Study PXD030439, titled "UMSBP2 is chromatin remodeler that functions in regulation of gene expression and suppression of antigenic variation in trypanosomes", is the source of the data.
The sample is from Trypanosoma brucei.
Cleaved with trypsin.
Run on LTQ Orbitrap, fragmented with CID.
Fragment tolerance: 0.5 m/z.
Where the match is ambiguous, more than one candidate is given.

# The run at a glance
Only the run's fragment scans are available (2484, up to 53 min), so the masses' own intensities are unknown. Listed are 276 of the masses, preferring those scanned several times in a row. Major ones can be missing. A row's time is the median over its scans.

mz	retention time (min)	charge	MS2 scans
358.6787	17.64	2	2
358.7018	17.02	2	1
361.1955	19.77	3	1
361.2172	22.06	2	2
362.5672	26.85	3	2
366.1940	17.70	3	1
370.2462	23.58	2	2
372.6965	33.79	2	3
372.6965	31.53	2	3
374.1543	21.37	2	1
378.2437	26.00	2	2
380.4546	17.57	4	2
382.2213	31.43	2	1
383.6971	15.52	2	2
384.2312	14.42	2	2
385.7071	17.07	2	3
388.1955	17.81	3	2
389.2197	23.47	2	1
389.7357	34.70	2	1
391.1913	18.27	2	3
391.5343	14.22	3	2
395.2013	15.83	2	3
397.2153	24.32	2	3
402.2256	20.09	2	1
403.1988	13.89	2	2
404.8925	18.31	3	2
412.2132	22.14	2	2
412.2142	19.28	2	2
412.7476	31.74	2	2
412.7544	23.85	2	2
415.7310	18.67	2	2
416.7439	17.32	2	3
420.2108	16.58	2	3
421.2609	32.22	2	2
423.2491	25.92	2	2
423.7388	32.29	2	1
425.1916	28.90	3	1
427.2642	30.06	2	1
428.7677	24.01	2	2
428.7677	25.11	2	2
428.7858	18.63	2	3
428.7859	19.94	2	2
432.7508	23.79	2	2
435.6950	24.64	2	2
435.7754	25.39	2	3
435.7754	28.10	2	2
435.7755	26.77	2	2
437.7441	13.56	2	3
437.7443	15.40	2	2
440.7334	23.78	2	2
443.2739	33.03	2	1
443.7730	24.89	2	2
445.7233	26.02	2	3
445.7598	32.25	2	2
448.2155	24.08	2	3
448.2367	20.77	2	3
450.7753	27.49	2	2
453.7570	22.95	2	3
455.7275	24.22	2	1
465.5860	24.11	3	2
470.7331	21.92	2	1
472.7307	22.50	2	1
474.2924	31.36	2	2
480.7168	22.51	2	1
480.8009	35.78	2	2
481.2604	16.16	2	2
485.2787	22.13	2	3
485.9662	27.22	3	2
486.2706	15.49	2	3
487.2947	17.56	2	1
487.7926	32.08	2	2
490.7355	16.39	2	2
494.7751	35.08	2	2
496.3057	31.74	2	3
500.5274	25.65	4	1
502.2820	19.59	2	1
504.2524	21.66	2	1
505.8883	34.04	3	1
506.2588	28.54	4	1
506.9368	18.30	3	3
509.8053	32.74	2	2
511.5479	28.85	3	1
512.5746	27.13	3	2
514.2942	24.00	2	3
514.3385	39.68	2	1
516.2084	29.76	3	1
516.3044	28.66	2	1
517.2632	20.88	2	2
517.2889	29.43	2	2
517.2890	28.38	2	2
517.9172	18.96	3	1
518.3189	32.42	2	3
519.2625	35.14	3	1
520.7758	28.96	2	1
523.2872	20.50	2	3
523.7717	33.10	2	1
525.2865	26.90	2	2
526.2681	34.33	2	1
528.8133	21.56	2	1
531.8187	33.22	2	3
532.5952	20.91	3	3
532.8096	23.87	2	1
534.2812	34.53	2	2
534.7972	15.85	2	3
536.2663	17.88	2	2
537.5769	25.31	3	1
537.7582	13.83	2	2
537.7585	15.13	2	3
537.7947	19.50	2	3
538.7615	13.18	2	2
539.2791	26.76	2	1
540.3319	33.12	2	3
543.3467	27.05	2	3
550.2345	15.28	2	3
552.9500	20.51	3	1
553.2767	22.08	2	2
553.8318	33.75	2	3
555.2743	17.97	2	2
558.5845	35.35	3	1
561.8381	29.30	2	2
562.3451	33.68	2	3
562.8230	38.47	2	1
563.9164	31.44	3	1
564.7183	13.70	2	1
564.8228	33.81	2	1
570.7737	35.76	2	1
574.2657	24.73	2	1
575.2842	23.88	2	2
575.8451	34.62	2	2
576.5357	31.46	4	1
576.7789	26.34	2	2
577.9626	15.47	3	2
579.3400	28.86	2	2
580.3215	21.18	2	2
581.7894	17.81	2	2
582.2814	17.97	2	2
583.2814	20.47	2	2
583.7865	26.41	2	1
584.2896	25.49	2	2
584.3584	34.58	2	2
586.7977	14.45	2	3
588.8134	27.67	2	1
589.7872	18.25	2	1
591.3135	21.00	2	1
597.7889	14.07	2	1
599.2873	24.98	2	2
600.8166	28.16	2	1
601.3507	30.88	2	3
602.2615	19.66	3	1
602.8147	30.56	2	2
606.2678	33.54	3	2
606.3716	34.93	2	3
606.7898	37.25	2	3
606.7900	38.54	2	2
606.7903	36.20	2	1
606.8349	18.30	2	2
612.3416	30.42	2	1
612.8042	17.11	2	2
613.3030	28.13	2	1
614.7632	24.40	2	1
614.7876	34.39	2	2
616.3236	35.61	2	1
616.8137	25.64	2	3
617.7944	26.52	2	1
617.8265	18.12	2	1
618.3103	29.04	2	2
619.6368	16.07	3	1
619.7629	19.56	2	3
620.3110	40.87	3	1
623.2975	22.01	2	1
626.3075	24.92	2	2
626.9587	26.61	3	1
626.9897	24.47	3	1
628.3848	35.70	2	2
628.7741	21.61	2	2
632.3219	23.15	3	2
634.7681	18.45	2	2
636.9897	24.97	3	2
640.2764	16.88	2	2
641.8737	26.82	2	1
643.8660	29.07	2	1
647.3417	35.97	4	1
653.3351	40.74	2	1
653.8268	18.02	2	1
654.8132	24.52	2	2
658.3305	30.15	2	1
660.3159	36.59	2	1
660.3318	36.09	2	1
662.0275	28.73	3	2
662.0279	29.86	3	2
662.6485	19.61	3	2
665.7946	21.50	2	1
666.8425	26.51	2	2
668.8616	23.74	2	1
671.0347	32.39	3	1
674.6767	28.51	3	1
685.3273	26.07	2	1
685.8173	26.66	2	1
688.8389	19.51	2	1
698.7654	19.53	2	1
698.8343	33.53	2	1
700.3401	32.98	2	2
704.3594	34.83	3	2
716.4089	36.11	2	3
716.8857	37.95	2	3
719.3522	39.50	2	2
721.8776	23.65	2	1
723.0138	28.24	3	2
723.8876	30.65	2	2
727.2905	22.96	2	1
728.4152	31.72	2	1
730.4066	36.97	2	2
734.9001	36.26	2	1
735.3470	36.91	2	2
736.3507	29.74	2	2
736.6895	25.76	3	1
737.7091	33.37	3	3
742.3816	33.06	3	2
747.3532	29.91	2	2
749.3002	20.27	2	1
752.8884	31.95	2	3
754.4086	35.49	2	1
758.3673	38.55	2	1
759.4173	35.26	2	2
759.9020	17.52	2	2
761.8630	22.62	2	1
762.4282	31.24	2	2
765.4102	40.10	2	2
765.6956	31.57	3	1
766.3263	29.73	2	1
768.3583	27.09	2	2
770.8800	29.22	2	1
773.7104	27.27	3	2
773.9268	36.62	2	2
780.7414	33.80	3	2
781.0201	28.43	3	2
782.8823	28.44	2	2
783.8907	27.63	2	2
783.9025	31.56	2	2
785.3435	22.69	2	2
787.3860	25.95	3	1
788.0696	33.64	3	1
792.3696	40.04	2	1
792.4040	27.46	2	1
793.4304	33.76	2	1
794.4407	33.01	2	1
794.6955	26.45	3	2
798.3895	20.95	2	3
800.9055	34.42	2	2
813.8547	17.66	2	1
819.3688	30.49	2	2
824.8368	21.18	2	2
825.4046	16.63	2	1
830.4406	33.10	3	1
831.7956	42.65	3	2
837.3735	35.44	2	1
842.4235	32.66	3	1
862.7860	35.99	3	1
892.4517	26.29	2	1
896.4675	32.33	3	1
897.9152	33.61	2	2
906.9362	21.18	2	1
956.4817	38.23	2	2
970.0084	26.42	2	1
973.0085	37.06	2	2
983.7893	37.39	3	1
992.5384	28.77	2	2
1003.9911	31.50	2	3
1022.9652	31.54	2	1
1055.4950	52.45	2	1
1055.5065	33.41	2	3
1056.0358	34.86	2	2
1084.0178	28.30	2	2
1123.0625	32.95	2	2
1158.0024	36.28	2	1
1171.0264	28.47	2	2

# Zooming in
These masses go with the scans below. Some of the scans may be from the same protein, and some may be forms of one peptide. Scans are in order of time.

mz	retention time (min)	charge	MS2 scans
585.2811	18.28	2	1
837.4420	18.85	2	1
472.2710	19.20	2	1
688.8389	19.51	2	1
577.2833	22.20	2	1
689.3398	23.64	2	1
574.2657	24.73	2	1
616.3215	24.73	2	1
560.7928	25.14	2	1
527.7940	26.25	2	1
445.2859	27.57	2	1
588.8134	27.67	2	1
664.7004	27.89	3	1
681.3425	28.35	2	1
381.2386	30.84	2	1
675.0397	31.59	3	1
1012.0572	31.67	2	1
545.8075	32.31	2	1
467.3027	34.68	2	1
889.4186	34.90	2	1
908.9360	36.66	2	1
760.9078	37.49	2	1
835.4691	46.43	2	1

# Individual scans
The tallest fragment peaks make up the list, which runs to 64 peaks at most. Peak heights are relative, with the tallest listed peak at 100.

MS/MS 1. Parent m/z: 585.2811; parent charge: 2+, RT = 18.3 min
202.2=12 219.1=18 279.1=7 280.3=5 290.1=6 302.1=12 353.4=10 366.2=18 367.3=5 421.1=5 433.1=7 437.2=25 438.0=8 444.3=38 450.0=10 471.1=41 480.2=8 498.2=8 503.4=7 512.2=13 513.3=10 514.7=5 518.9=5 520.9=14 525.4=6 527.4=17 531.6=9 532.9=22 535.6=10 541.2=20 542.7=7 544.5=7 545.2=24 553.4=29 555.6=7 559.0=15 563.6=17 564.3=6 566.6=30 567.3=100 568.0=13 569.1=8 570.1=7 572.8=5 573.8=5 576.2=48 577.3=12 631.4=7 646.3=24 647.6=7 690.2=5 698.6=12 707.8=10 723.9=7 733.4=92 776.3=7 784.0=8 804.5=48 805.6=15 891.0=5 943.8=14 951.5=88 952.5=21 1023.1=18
Peptide candidates:
1. AM(+15.99)FASTTPAEK (secure, 99%)
Protein: Cytoskeleton-associated protein CAP5.5, putative (Tb04.1D20.740, Q57XZ9)
Ions assigned: 219.1 b2, 366.2 b3, 437.2 b4, 438.0 b4 iso1, 444.3 y4, 527.4 y5-H2O, 545.2 y5, 576.2 precursor-H2O^2+, 646.3 y6, 733.4 y7, 804.5 y8, 805.6 y8 iso1, 951.5 y9, 952.5 y9 iso1

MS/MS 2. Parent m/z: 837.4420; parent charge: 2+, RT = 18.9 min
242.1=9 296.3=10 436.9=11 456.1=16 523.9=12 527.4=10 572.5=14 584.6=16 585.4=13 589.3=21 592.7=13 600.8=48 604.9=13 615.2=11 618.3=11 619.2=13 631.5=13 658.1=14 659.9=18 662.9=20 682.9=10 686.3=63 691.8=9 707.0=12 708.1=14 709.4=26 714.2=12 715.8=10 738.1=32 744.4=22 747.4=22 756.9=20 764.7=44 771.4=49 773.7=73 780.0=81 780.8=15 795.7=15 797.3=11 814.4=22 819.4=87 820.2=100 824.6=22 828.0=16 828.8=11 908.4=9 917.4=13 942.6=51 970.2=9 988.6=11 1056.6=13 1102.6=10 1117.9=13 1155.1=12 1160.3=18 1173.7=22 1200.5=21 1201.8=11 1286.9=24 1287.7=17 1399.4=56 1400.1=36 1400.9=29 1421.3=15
Peptide candidates:
1. DAATDEEKKNALIQK (secure, 99%)
Protein: Cytoskeleton-associated protein CAP5.5, putative (Tb04.1D20.740, Q57XZ9)
Ions assigned: 456.1 b5-H2O, 572.5 y5, 600.8 y10^2+, 686.3 y6, 714.2 b7-H2O, 744.4 y13^2+, 764.7 b14^2+, 780.0 y14^2+, 797.3 y7-NH3, 814.4 y7, 942.6 y8, 970.2 b9-H2O, 988.6 b9, 1102.6 b10, 1200.5 y10, 1399.4 b13

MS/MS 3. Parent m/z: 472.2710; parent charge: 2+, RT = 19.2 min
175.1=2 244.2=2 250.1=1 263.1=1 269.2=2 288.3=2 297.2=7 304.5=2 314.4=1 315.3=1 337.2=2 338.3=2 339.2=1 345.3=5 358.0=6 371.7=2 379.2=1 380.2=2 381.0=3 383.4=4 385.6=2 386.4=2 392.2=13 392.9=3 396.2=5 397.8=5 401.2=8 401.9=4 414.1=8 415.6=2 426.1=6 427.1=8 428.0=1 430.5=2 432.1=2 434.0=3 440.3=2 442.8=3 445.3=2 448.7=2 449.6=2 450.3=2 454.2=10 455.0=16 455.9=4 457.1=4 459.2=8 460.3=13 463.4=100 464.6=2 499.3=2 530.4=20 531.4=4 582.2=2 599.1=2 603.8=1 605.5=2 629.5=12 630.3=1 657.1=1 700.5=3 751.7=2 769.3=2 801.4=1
Peptide candidates:
1. AATAVANGLR (secure, 99%)
Protein: Cytoskeleton-associated protein CAP5.5, putative (Tb04.1D20.740, Q57XZ9)
Ions assigned: 244.2 b3, 288.3 y2, 297.2 b4-H2O, 345.3 y3, 392.2 y8-H2O^2+, 396.2 b5-H2O, 401.2 y8^2+, 414.1 b5, 459.2 y4, 463.4 precursor-H2O^2+, 530.4 y5, 531.4 y5 iso1, 629.5 y6, 630.3 y6 iso1, 700.5 y7, 769.3 b9

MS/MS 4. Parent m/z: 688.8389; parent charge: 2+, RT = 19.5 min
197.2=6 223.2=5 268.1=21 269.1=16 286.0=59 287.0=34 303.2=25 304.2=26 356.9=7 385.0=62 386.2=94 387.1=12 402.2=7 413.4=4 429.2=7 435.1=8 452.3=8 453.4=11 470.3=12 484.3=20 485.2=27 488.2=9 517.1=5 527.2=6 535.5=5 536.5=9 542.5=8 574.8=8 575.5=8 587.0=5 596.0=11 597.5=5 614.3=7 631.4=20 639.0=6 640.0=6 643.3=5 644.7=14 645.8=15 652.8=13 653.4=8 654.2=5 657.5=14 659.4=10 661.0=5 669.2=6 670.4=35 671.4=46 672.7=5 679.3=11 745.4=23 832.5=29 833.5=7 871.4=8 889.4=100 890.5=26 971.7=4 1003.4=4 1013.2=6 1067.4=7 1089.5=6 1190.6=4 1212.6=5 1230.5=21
Peptide candidates:
1. GETSIGSGGNELQK (secure, 99%)
Protein: RNA editing 3' exouridylylase MP99 (Tb10.70.3850, Q38BP2)
Ions assigned: 470.3 b5-H2O, 488.2 b5, 527.2 b6-H2O, 536.5 y11-H2O^2+, 596.0 y12^2+, 631.4 y5, 670.4 y6-H2O, 671.4 b8-H2O or y6-NH3, 745.4 y7, 832.5 y8, 833.5 y8 iso1, 871.4 y9-H2O, 889.4 y9, 890.5 y9 iso1, 1089.5 y11, 1190.6 y12, 1212.6 b13-H2O, 1230.5 b13

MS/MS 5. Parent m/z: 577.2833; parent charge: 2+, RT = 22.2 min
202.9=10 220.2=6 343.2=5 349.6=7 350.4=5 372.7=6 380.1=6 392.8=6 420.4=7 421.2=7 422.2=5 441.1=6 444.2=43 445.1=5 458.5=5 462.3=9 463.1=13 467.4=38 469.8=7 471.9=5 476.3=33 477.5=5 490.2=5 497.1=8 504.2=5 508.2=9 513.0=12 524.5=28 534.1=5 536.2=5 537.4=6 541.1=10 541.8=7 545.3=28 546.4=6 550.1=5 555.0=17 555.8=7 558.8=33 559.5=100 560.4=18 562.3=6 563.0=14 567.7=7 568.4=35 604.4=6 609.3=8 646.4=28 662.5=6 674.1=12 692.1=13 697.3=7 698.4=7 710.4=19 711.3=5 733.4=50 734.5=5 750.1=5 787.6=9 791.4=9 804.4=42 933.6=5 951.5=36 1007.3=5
Compared with scan 1, this peptide measures about 16.00 Da lighter. The peaks in common include scan 1's y4, y5, y6, y7, y8 and y9. Shifted by that mass: that scan's b4 to 421.2.
Peptide candidates:
1. AMFASTTPAEK (secure, 99%)
Protein: Cytoskeleton-associated protein CAP5.5, putative (Tb04.1D20.740, Q57XZ9)
Ions assigned: 421.2 b4, 444.2 y4, 445.1 y4 iso1, 467.4 y9-H2O^2+, 476.3 y9^2+, 490.2 b5-H2O, 508.2 b5, 545.3 y5, 546.4 y5 iso1, 568.4 precursor-H2O^2+, 609.3 b6, 646.4 y6, 710.4 b7, 711.3 b7 iso1, 733.4 y7, 734.5 y7 iso1, 804.4 y8, 951.5 y9

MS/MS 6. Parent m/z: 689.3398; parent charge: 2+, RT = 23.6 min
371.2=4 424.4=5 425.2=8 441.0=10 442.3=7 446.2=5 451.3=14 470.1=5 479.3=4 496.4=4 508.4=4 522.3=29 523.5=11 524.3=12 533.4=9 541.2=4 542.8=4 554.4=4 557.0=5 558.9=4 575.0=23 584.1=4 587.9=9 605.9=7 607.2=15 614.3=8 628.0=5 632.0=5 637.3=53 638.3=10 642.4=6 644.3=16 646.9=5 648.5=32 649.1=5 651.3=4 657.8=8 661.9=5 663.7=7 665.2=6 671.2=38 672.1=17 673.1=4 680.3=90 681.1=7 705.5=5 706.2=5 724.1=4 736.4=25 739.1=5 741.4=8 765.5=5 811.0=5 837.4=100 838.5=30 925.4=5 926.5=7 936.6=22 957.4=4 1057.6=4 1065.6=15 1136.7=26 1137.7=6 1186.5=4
Peptide candidates:
1. QLAEVTVDAM(+15.99)ER (secure, 99%)
Protein: Aminopeptidase (Tb11.02.1070, Q386F5)
Ions assigned: 424.4 b4-H2O, 425.2 b4-NH3, 442.3 b4, 451.3 y3, 522.3 y4, 523.5 y4 iso1, 524.3 b5-NH3, 533.4 y9^2+, 637.3 y5, 638.3 y5 iso1, 642.4 b6, 680.3 precursor-H2O^2+, 736.4 y6, 741.4 b7, 837.4 y7, 838.5 y7 iso1, 936.6 y8, 1057.6 b10-NH3, 1065.6 y9, 1136.7 y10, 1137.7 y10 iso1

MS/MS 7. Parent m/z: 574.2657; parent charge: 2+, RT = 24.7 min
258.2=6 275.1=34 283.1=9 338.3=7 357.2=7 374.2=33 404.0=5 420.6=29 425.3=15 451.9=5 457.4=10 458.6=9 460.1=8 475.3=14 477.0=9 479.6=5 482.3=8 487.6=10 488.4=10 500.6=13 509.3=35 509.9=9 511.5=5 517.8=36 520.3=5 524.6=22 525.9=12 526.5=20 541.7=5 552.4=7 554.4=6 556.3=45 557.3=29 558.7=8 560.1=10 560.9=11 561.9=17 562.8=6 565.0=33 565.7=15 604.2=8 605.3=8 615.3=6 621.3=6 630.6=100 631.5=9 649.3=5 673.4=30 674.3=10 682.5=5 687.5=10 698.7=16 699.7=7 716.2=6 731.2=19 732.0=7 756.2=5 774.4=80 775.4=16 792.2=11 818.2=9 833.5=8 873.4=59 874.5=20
Peptide candidates:
1. NC(+57.02)VTFTSYR (secure, 99%)
Protein: Cytoskeleton-associated protein CAP5.5, putative (Tb04.1D20.740, Q57XZ9)
Ions assigned: 258.2 b2-NH3, 275.1 b2, 338.3 y2, 357.2 b3-NH3, 374.2 b3, 425.3 y3, 475.3 b4, 509.3 y4-NH3, 565.0 precursor-H2O^2+, 605.3 b5-NH3, 673.4 y5, 674.3 y5 iso1, 774.4 y6, 775.4 y6 iso1, 873.4 y7, 874.5 y7 iso1

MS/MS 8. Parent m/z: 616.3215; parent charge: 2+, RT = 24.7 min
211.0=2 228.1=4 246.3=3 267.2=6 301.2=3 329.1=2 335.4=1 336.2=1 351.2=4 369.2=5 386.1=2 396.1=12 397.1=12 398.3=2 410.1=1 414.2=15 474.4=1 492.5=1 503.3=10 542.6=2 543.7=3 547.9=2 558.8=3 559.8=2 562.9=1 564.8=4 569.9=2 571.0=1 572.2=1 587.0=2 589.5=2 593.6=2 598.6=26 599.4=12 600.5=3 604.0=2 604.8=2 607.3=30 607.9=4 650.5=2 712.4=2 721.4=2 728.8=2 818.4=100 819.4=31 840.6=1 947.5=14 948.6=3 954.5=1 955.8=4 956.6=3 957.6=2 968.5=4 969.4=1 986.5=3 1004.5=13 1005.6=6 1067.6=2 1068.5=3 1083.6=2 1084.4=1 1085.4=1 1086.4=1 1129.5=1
Peptide candidates:
1. LNGEPAFQEVK (secure, 99%)
Protein: Aminopeptidase (Tb11.02.1070, Q386F5)
Ions assigned: 211.0 b2-NH3, 228.1 b2, 246.3 y2, 267.2 b3-H2O, 396.1 b4-H2O, 397.1 b4-NH3, 414.2 b4, 503.3 y4, 607.3 precursor-H2O^2+, 818.4 y7, 819.4 y7 iso1, 947.5 y8, 948.6 y8 iso1, 968.5 b9-H2O, 986.5 b9, 1004.5 y9, 1005.6 y9 iso1, 1067.6 b10-H2O, 1068.5 b10-NH3

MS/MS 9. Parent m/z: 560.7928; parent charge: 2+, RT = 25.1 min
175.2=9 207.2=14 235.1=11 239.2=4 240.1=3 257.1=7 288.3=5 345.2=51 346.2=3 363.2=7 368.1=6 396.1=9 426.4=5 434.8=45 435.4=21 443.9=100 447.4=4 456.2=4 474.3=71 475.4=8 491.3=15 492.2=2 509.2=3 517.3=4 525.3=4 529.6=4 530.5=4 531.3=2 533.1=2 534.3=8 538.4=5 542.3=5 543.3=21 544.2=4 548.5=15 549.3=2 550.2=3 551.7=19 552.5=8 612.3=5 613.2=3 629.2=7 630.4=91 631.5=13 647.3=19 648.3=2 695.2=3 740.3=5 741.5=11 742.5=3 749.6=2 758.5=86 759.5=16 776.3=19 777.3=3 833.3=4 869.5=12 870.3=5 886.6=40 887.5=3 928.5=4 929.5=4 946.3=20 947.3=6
Peptide candidates:
1. SFQQGVEGLR (secure, 99%)
Protein: Aminopeptidase (Tb11.02.1070, Q386F5)
Ions assigned: 175.2 y1, 207.2 a2, 235.1 b2, 288.3 y2, 345.2 y3, 363.2 b3, 434.8 y8-H2O^2+, 443.9 y8^2+, 456.2 y4-H2O, 474.3 y4, 475.4 y4 iso1, 491.3 b4, 492.2 b4 iso1, 517.3 y9^2+, 551.7 precursor-H2O^2+, 612.3 y6-H2O, 630.4 y6, 631.5 y6 iso1, 647.3 b6, 648.3 b6 iso1, 741.5 y7-NH3, 742.5 y7-NH3 iso1, 758.5 y7, 759.5 y7 iso1, 776.3 b7, 777.3 b7 iso1, 833.3 b8, 869.5 y8-NH3, 870.3 y8-NH3 iso1, 886.6 y8, 887.5 y8 iso1, 928.5 b9-H2O

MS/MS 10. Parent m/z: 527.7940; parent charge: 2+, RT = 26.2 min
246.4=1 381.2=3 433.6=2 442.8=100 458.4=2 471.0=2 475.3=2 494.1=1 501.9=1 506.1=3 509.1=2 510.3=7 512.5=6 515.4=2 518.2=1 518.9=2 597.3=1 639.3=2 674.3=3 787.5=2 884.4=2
Peptide candidates:
1. GLPLESPDVK (secure, 99%)
Protein: Cytoskeleton-associated protein CAP5.5, putative (Tb04.1D20.740, Q57XZ9)
Ions assigned: 381.2 b4, 442.8 y8^2+, 458.4 y4, 510.3 b5, 597.3 b6, 674.3 y6, 787.5 y7, 884.4 y8

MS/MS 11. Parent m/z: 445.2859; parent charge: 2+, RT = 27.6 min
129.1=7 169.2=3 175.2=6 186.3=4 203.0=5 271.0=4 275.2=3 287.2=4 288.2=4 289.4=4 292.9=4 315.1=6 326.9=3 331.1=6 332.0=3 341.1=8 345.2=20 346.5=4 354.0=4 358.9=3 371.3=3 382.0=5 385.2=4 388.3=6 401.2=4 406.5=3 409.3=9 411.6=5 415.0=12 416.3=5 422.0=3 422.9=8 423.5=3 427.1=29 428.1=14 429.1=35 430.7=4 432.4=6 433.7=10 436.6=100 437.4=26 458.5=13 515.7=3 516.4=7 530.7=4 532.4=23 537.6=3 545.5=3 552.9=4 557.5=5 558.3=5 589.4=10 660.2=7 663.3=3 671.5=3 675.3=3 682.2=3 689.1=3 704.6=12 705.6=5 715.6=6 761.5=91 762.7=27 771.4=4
Peptide candidates:
1. KGFVIGIR (secure, 99%)
Protein: Cytoskeleton-associated protein CAP5.5, putative (Tb04.1D20.740, Q57XZ9)
Ions assigned: 169.2 b2-NH3, 175.2 y1, 186.3 b2, 288.2 y2, 345.2 y3, 432.4 b4, 436.6 precursor-H2O^2+, 458.5 y4, 545.5 b5, 557.5 y5, 704.6 y6, 705.6 y6 iso1, 715.6 b7, 761.5 y7, 762.7 y7 iso1

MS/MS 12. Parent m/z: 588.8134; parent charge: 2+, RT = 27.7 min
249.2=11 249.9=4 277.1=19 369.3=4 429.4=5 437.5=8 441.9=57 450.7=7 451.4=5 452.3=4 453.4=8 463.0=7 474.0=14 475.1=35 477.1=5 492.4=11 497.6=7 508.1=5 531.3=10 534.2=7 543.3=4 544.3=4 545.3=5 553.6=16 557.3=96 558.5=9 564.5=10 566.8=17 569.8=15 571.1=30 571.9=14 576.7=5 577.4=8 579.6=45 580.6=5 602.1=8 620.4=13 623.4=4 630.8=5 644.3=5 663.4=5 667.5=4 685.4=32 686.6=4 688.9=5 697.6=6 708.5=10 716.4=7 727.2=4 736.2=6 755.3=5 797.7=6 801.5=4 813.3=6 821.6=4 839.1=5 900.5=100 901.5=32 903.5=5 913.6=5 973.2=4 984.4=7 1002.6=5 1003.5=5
Peptide candidates:
1. YLSQQPWVR (secure, 99%)
Protein: RNA editing 3' exouridylylase MP99 (Tb10.70.3850, Q38BP2)
Ions assigned: 249.2 a2, 277.1 b2, 492.4 b4, 557.3 y4, 558.5 y4 iso1, 579.6 precursor-H2O^2+, 602.1 b5-H2O, 620.4 b5, 685.4 y5, 686.6 y5 iso1, 813.3 y6, 900.5 y7, 901.5 y7 iso1, 903.5 b7, 984.4 b8-H2O, 1002.6 b8

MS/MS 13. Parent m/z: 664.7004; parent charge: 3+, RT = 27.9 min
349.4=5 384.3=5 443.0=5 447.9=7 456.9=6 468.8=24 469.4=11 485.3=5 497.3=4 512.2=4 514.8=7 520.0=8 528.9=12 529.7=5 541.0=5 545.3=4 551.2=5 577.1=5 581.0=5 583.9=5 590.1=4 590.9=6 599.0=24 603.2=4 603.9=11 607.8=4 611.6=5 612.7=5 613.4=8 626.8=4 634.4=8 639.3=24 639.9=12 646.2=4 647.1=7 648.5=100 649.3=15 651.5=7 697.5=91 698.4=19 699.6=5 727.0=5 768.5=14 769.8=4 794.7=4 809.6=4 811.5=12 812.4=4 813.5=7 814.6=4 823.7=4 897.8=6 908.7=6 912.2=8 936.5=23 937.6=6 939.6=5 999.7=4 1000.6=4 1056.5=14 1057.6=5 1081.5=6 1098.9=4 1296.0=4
Peptide candidates:
1. TPPKEFIVSGPAAPGPVEAK (secure, 99%)
Protein: RNA editing 3' exouridylylase MP99 (Tb10.70.3850, Q38BP2)
Ions assigned: 468.8 y10^2+, 497.3 y11^2+, 520.0 b10-H2O^2+, 528.9 b10^2+, 541.0 y12^2+, 599.0 y18^3+, 603.9 b12-H2O^2+, 639.3 b13-H2O^2+, 647.1 y14^2+, 648.5 b13^2+, 697.5 y7, 698.4 y7 iso1, 768.5 y8, 813.5 b7, 814.6 b7 iso1, 823.7 b17^2+, 936.5 y10, 937.6 y10 iso1, 999.7 b9, 1056.5 b10, 1057.6 b10 iso1

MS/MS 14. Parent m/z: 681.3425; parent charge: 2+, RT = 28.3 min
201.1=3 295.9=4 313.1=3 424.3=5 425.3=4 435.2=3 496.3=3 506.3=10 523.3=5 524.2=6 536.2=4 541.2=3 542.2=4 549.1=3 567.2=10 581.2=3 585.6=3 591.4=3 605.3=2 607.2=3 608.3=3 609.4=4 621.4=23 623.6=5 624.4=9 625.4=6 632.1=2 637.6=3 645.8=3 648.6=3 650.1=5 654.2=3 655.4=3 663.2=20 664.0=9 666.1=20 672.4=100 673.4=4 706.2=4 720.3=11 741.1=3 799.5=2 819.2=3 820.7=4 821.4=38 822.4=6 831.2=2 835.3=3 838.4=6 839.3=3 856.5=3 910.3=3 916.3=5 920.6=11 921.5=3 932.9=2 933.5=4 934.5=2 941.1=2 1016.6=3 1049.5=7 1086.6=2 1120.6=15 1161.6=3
Compared with scan 6, this peptide measures about 15.99 Da lighter. Moved by the same mass: scan 6's y3 to 435.2, y4 to 506.3, y5 to 621.4, y6 to 720.3, y7 to 821.4.
Peptide candidates:
1. QLAEVTVDAMER (secure, 99%)
Protein: Aminopeptidase (Tb11.02.1070, Q386F5)
Ions assigned: 313.1 b3, 424.3 b4-H2O, 435.2 y3, 506.3 y4, 523.3 b5-H2O, 524.2 b5-NH3, 621.4 y5, 624.4 b6-H2O, 672.4 precursor-H2O^2+, 720.3 y6, 821.4 y7, 822.4 y7 iso1, 838.4 b8-H2O, 839.3 b8-H2O iso1, 856.5 b8, 920.6 y8, 921.5 y8 iso1, 1049.5 y9, 1120.6 y10

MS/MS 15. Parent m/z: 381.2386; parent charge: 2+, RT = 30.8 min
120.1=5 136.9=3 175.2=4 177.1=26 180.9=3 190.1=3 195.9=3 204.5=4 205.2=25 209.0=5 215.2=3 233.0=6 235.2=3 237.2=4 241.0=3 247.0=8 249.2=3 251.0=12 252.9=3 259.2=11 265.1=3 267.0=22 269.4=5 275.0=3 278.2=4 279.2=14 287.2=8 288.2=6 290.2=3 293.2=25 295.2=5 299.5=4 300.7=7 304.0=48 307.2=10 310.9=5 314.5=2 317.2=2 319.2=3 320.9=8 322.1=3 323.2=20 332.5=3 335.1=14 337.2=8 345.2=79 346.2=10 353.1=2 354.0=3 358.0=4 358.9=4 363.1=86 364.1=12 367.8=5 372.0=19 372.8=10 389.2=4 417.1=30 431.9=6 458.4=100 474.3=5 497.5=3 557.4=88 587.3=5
Compared with scan 11, this peptide measures about 128.09 Da lighter. The peaks in common include that scan's y1, y2, y3, y4 and y5. Shifted by that mass: that scan's b4 to 304.0 (b3 here).
Peptide candidates:
1. GFVIGIR (secure, 99%)
Protein: Cytoskeleton-associated protein CAP5.5, putative (Tb04.1D20.740, Q57XZ9)
Ions assigned: 120.1 F immonium, 175.2 y1, 177.1 a2, 205.2 b2, 279.2 y5^2+, 288.2 y2, 304.0 b3, 345.2 y3, 458.4 y4, 474.3 b5, 557.4 y5

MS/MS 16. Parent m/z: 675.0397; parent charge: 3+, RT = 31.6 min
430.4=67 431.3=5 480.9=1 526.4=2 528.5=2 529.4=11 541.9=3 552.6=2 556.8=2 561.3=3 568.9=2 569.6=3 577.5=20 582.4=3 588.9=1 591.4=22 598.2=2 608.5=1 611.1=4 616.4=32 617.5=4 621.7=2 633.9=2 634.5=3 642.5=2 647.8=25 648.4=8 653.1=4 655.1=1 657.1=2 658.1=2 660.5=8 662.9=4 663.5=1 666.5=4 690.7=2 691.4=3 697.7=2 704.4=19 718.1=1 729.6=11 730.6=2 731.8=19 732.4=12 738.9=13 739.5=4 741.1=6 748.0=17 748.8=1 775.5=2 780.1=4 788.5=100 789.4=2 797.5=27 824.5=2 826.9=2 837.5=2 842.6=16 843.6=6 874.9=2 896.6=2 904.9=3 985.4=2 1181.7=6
Peptide candidates:
1. ITGYVEAHNPVILSVPTGR (secure, 99%)
Protein: Cytoskeleton-associated protein CAP5.5, putative (Tb04.1D20.740, Q57XZ9)
Ions assigned: 430.4 y4, 431.3 y4 iso1, 529.4 y5, 541.9 b10^2+, 582.4 b11-H2O^2+, 591.4 b11^2+, 616.4 y6, 617.5 y6 iso1, 647.8 b12^2+, 704.4 b13^2+, 729.6 y7, 730.6 y7 iso1, 748.0 b14^2+, 788.5 b15-H2O^2+, 797.5 b15^2+, 824.5 y8-H2O, 842.6 y8, 843.6 y8 iso1, 1181.7 b11

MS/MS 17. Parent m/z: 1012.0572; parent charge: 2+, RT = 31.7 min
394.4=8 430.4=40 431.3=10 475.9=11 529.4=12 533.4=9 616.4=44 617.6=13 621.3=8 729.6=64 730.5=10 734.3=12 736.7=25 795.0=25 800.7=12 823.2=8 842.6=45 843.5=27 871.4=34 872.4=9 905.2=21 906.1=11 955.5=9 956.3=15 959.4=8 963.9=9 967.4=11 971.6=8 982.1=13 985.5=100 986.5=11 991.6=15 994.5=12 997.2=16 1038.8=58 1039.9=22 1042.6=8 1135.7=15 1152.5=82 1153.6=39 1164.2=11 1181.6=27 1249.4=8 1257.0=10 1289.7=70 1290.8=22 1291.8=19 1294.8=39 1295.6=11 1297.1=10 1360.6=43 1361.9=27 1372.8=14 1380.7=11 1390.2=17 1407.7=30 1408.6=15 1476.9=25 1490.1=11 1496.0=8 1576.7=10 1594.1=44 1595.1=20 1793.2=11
The same neutral mass as scan 16, at another charge and at about the same time. Shared peaks include scan 16's b11, y4, y5, y6, y7 and y8.
Peptide candidates:
1. ITGYVEAHNPVILSVPTGR (secure, 99%)
Protein: Cytoskeleton-associated protein CAP5.5, putative (Tb04.1D20.740, Q57XZ9)
Ions assigned: 430.4 y4, 431.3 y4 iso1, 529.4 y5, 616.4 y6, 729.6 y7, 730.5 y7 iso1, 734.3 b7, 736.7 y14-H2O^2+, 795.0 y15^2+, 842.6 y8, 871.4 b8, 872.4 b8 iso1, 905.2 y17^2+, 955.5 y18^2+, 967.4 b9-H2O, 985.5 b9, 986.5 b9 iso1, 1038.8 y10, 1039.9 y10 iso1, 1135.7 y11-NH3, 1152.5 y11, 1153.6 y11 iso1, 1181.6 b11, 1289.7 y12, 1290.8 y12 iso1, 1294.8 b12, 1295.6 b12 iso1, 1360.6 y13, 1407.7 b13, 1408.6 b13 iso1, 1476.9 b14-H2O, 1576.7 b15-NH3, 1594.1 b15, 1595.1 b15 iso1

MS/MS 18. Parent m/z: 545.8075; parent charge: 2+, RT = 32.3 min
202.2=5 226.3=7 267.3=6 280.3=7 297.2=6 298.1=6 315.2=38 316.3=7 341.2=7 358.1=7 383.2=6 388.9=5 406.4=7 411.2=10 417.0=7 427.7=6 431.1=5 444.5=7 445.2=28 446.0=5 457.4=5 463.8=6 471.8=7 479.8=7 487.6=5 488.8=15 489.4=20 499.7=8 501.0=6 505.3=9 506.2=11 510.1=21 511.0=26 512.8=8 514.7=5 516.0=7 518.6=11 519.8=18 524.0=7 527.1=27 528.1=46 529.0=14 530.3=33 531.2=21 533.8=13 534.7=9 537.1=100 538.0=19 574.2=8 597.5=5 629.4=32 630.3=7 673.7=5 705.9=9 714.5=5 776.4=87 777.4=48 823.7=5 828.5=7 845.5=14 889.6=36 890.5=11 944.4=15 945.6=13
Peptide candidates:
1. NSLFVFHVK (secure, 99%)
Protein: RNA editing 3' exouridylylase MP99 (Tb10.70.3850, Q38BP2)
Ions assigned: 202.2 b2, 297.2 b3-H2O, 298.1 b3-NH3, 315.2 b3, 383.2 y3, 388.9 y6^2+, 445.2 b4-NH3 or y7^2+, 488.8 y8^2+, 530.3 y4, 537.1 precursor-H2O^2+, 629.4 y5, 630.3 y5 iso1, 776.4 y6, 777.4 y6 iso1, 828.5 b7-NH3, 845.5 b7, 889.6 y7, 890.5 y7 iso1, 944.4 b8

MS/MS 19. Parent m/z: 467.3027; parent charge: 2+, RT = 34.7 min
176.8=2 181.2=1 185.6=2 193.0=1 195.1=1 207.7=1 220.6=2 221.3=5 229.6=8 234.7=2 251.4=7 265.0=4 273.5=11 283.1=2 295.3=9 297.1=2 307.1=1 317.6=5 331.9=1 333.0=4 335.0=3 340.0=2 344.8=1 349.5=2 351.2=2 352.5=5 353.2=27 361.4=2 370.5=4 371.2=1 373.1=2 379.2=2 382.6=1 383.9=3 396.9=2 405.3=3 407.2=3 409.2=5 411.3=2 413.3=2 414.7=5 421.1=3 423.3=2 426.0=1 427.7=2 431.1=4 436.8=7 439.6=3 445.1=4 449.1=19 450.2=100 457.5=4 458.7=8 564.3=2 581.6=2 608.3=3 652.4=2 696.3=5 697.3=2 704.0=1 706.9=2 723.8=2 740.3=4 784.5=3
Peptide candidates: unidentified

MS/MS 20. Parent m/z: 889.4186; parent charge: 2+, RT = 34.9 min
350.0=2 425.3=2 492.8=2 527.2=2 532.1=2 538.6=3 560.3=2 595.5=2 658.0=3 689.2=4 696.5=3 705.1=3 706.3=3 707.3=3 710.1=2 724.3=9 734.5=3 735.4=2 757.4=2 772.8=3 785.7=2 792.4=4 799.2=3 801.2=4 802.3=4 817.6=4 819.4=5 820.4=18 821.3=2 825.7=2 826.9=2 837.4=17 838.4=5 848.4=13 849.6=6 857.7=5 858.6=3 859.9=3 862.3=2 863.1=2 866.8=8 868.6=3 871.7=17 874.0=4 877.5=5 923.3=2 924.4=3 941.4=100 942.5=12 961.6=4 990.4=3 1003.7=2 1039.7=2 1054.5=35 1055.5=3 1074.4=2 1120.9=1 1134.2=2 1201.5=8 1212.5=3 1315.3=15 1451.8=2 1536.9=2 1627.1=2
Peptide candidates:
1. YADINFLPSNSM(+15.99)FSR (secure, 99%)
Protein: Cytoskeleton-associated protein CAP5.5, putative (Tb04.1D20.740, Q57XZ9)
Ions assigned: 706.3 b6-H2O, 707.3 b6-NH3, 724.3 b6, 757.4 y6, 819.4 b7-H2O, 820.4 b7-NH3, 821.3 b7-NH3 iso1, 837.4 b7, 838.4 b7 iso1, 923.3 y8-H2O, 924.4 y8-NH3, 941.4 y8, 942.5 y8 iso1, 1054.5 y9, 1055.5 y9 iso1, 1201.5 y10

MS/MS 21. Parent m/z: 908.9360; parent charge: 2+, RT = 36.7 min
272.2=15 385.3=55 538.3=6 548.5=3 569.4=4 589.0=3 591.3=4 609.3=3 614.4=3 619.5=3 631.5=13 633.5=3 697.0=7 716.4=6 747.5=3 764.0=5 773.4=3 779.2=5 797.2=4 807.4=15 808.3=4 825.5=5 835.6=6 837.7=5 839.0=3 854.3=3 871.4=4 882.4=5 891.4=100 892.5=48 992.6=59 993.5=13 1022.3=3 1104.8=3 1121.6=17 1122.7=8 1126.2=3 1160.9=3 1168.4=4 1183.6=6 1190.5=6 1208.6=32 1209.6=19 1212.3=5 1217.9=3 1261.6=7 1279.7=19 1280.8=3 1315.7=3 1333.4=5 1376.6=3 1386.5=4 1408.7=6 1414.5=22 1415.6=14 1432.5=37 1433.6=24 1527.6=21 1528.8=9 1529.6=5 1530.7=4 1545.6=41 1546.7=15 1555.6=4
Peptide candidates:
1. C(+57.02)TFEASETPYFVIPR (secure, 99%)
Protein: Cytoskeleton-associated protein CAP5.5, putative (Tb04.1D20.740, Q57XZ9)
Ions assigned: 272.2 y2, 385.3 y3, 538.3 b4, 591.3 b5-H2O, 609.3 b5, 614.4 y5-NH3, 631.5 y5, 807.4 b7-H2O, 808.3 b7-H2O iso1, 891.4 y7, 892.5 y7 iso1, 992.6 y8, 993.5 y8 iso1, 1121.6 y9, 1122.7 y9 iso1, 1168.4 b10-H2O, 1190.5 y10-H2O, 1208.6 y10, 1209.6 y10 iso1, 1261.6 y11-H2O, 1279.7 y11, 1280.8 y11 iso1, 1315.7 b11-H2O, 1333.4 b11, 1408.7 y12, 1414.5 b12-H2O, 1415.6 b12-H2O iso1, 1432.5 b12, 1433.6 b12 iso1, 1527.6 b13-H2O, 1545.6 b13, 1546.7 b13 iso1, 1555.6 y13

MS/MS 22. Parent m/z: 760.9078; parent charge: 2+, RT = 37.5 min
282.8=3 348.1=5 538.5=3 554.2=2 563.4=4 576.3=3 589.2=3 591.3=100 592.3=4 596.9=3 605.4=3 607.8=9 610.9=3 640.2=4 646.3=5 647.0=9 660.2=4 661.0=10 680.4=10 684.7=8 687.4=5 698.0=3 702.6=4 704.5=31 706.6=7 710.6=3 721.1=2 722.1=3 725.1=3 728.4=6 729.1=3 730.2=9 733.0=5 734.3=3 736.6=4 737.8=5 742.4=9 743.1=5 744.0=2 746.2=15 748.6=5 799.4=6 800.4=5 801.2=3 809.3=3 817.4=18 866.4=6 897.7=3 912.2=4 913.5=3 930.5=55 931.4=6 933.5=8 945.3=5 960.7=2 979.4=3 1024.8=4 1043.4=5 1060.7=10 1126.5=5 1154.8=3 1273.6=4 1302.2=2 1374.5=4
Peptide candidates:
1. AEM(+15.99)IDQIIPVFTK (secure, 99%)
Protein: RNA editing 3' exouridylylase MP99 (Tb10.70.3850, Q38BP2)
Ions assigned: 348.1 b3, 576.3 b5, 591.3 y5, 592.3 y5 iso1, 661.0 y11^2+, 704.5 y6, 817.4 b7 or y7, 913.5 b8-NH3, 930.5 b8, 931.4 b8 iso1, 1060.7 y9, 1126.5 b10, 1273.6 b11

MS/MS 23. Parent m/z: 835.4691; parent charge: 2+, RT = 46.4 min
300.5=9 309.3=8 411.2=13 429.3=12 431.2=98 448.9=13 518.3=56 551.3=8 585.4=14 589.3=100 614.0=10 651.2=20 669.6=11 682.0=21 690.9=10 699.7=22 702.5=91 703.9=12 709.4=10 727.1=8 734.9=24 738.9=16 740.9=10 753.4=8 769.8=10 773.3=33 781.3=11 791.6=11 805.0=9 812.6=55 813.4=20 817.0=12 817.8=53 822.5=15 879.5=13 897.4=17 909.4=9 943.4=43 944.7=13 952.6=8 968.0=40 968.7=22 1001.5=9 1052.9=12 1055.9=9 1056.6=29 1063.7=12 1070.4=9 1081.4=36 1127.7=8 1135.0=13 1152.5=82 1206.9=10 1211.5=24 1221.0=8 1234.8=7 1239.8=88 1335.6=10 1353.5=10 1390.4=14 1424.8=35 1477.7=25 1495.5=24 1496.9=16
Peptide candidates:
1. SQDVLAILGALASNAAR (secure, 99%)
Protein: Aminopeptidase (Tb11.02.1070, Q386F5)
Ions assigned: 431.2 y4, 518.3 y5, 589.3 y6, 614.0 b6, 702.5 y7, 709.4 b7-H2O, 727.1 b7, 773.3 y8, 822.5 b8-H2O, 879.5 b9-H2O, 897.4 b9, 943.4 y10, 1056.6 y11, 1081.4 b11, 1127.7 y12, 1152.5 b12, 1239.8 b13, 1335.6 b14-H2O, 1424.8 b15, 1477.7 b16-H2O

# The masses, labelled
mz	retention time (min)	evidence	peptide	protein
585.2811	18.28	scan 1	AM(+15.99)FASTTPAEK	Tb04.1D20.740
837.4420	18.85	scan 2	DAATDEEKKNALIQK	Tb04.1D20.740
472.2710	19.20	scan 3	AATAVANGLR	Tb04.1D20.740
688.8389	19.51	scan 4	GETSIGSGGNELQK	RNA editing 3' exouridylylase MP99 (Q38BP2)
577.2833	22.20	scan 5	AMFASTTPAEK	Tb04.1D20.740
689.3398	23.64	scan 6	QLAEVTVDAM(+15.99)ER	Aminopeptidase (Q386F5)
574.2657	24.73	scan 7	NC(+57.02)VTFTSYR	Tb04.1D20.740
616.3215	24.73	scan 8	LNGEPAFQEVK	Aminopeptidase (Q386F5)
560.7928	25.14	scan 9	SFQQGVEGLR	Aminopeptidase (Q386F5)
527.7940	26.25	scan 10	GLPLESPDVK	Tb04.1D20.740
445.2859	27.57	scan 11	KGFVIGIR	Tb04.1D20.740
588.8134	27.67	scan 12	YLSQQPWVR	RNA editing 3' exouridylylase MP99 (Q38BP2)
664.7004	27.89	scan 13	TPPKEFIVSGPAAPGPVEAK	RNA editing 3' exouridylylase MP99 (Q38BP2)
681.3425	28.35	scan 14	QLAEVTVDAMER	Aminopeptidase (Q386F5)
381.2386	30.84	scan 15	GFVIGIR	Tb04.1D20.740
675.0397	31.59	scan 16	ITGYVEAHNPVILSVPTGR	Tb04.1D20.740
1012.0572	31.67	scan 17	ITGYVEAHNPVILSVPTGR	Tb04.1D20.740
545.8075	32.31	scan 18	NSLFVFHVK	RNA editing 3' exouridylylase MP99 (Q38BP2)
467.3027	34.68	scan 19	likely an ethoxylated polymer, one of a series 44.026 Da apart in neutral mass	-
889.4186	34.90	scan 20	YADINFLPSNSM(+15.99)FSR	Tb04.1D20.740
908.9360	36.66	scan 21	C(+57.02)TFEASETPYFVIPR	Tb04.1D20.740
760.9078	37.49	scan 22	AEM(+15.99)IDQIIPVFTK	RNA editing 3' exouridylylase MP99 (Q38BP2)
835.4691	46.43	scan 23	SQDVLAILGALASNAAR	Aminopeptidase (Q386F5)

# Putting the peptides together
- Scans 1, 2, 3, 5, 7, 10, 11, 15, 16, 17, 20 and 21: 10 peptides of Cytoskeleton-associated protein CAP5.5, putative (Tb04.1D20.740, Q57XZ9). These scans cover residues 213-227, 292-302, 390-423, 425-434, 562-571, 616-630, 642-649 and 674-682 of its 853 residues.
- Scans 4, 12, 13, 18 and 22: 5 peptides of RNA editing 3' exouridylylase MP99 (Tb10.70.3850, Q38BP2). These scans cover residues 139-158, 254-267, 447-459, 571-579 and 676-684 of its 907 residues.
- Scans 6, 8, 9, 14 and 23: 4 peptides of Aminopeptidase (Tb11.02.1070, Q386F5). These scans cover residues 711-733, 763-779 and 840-849 of its 871 residues.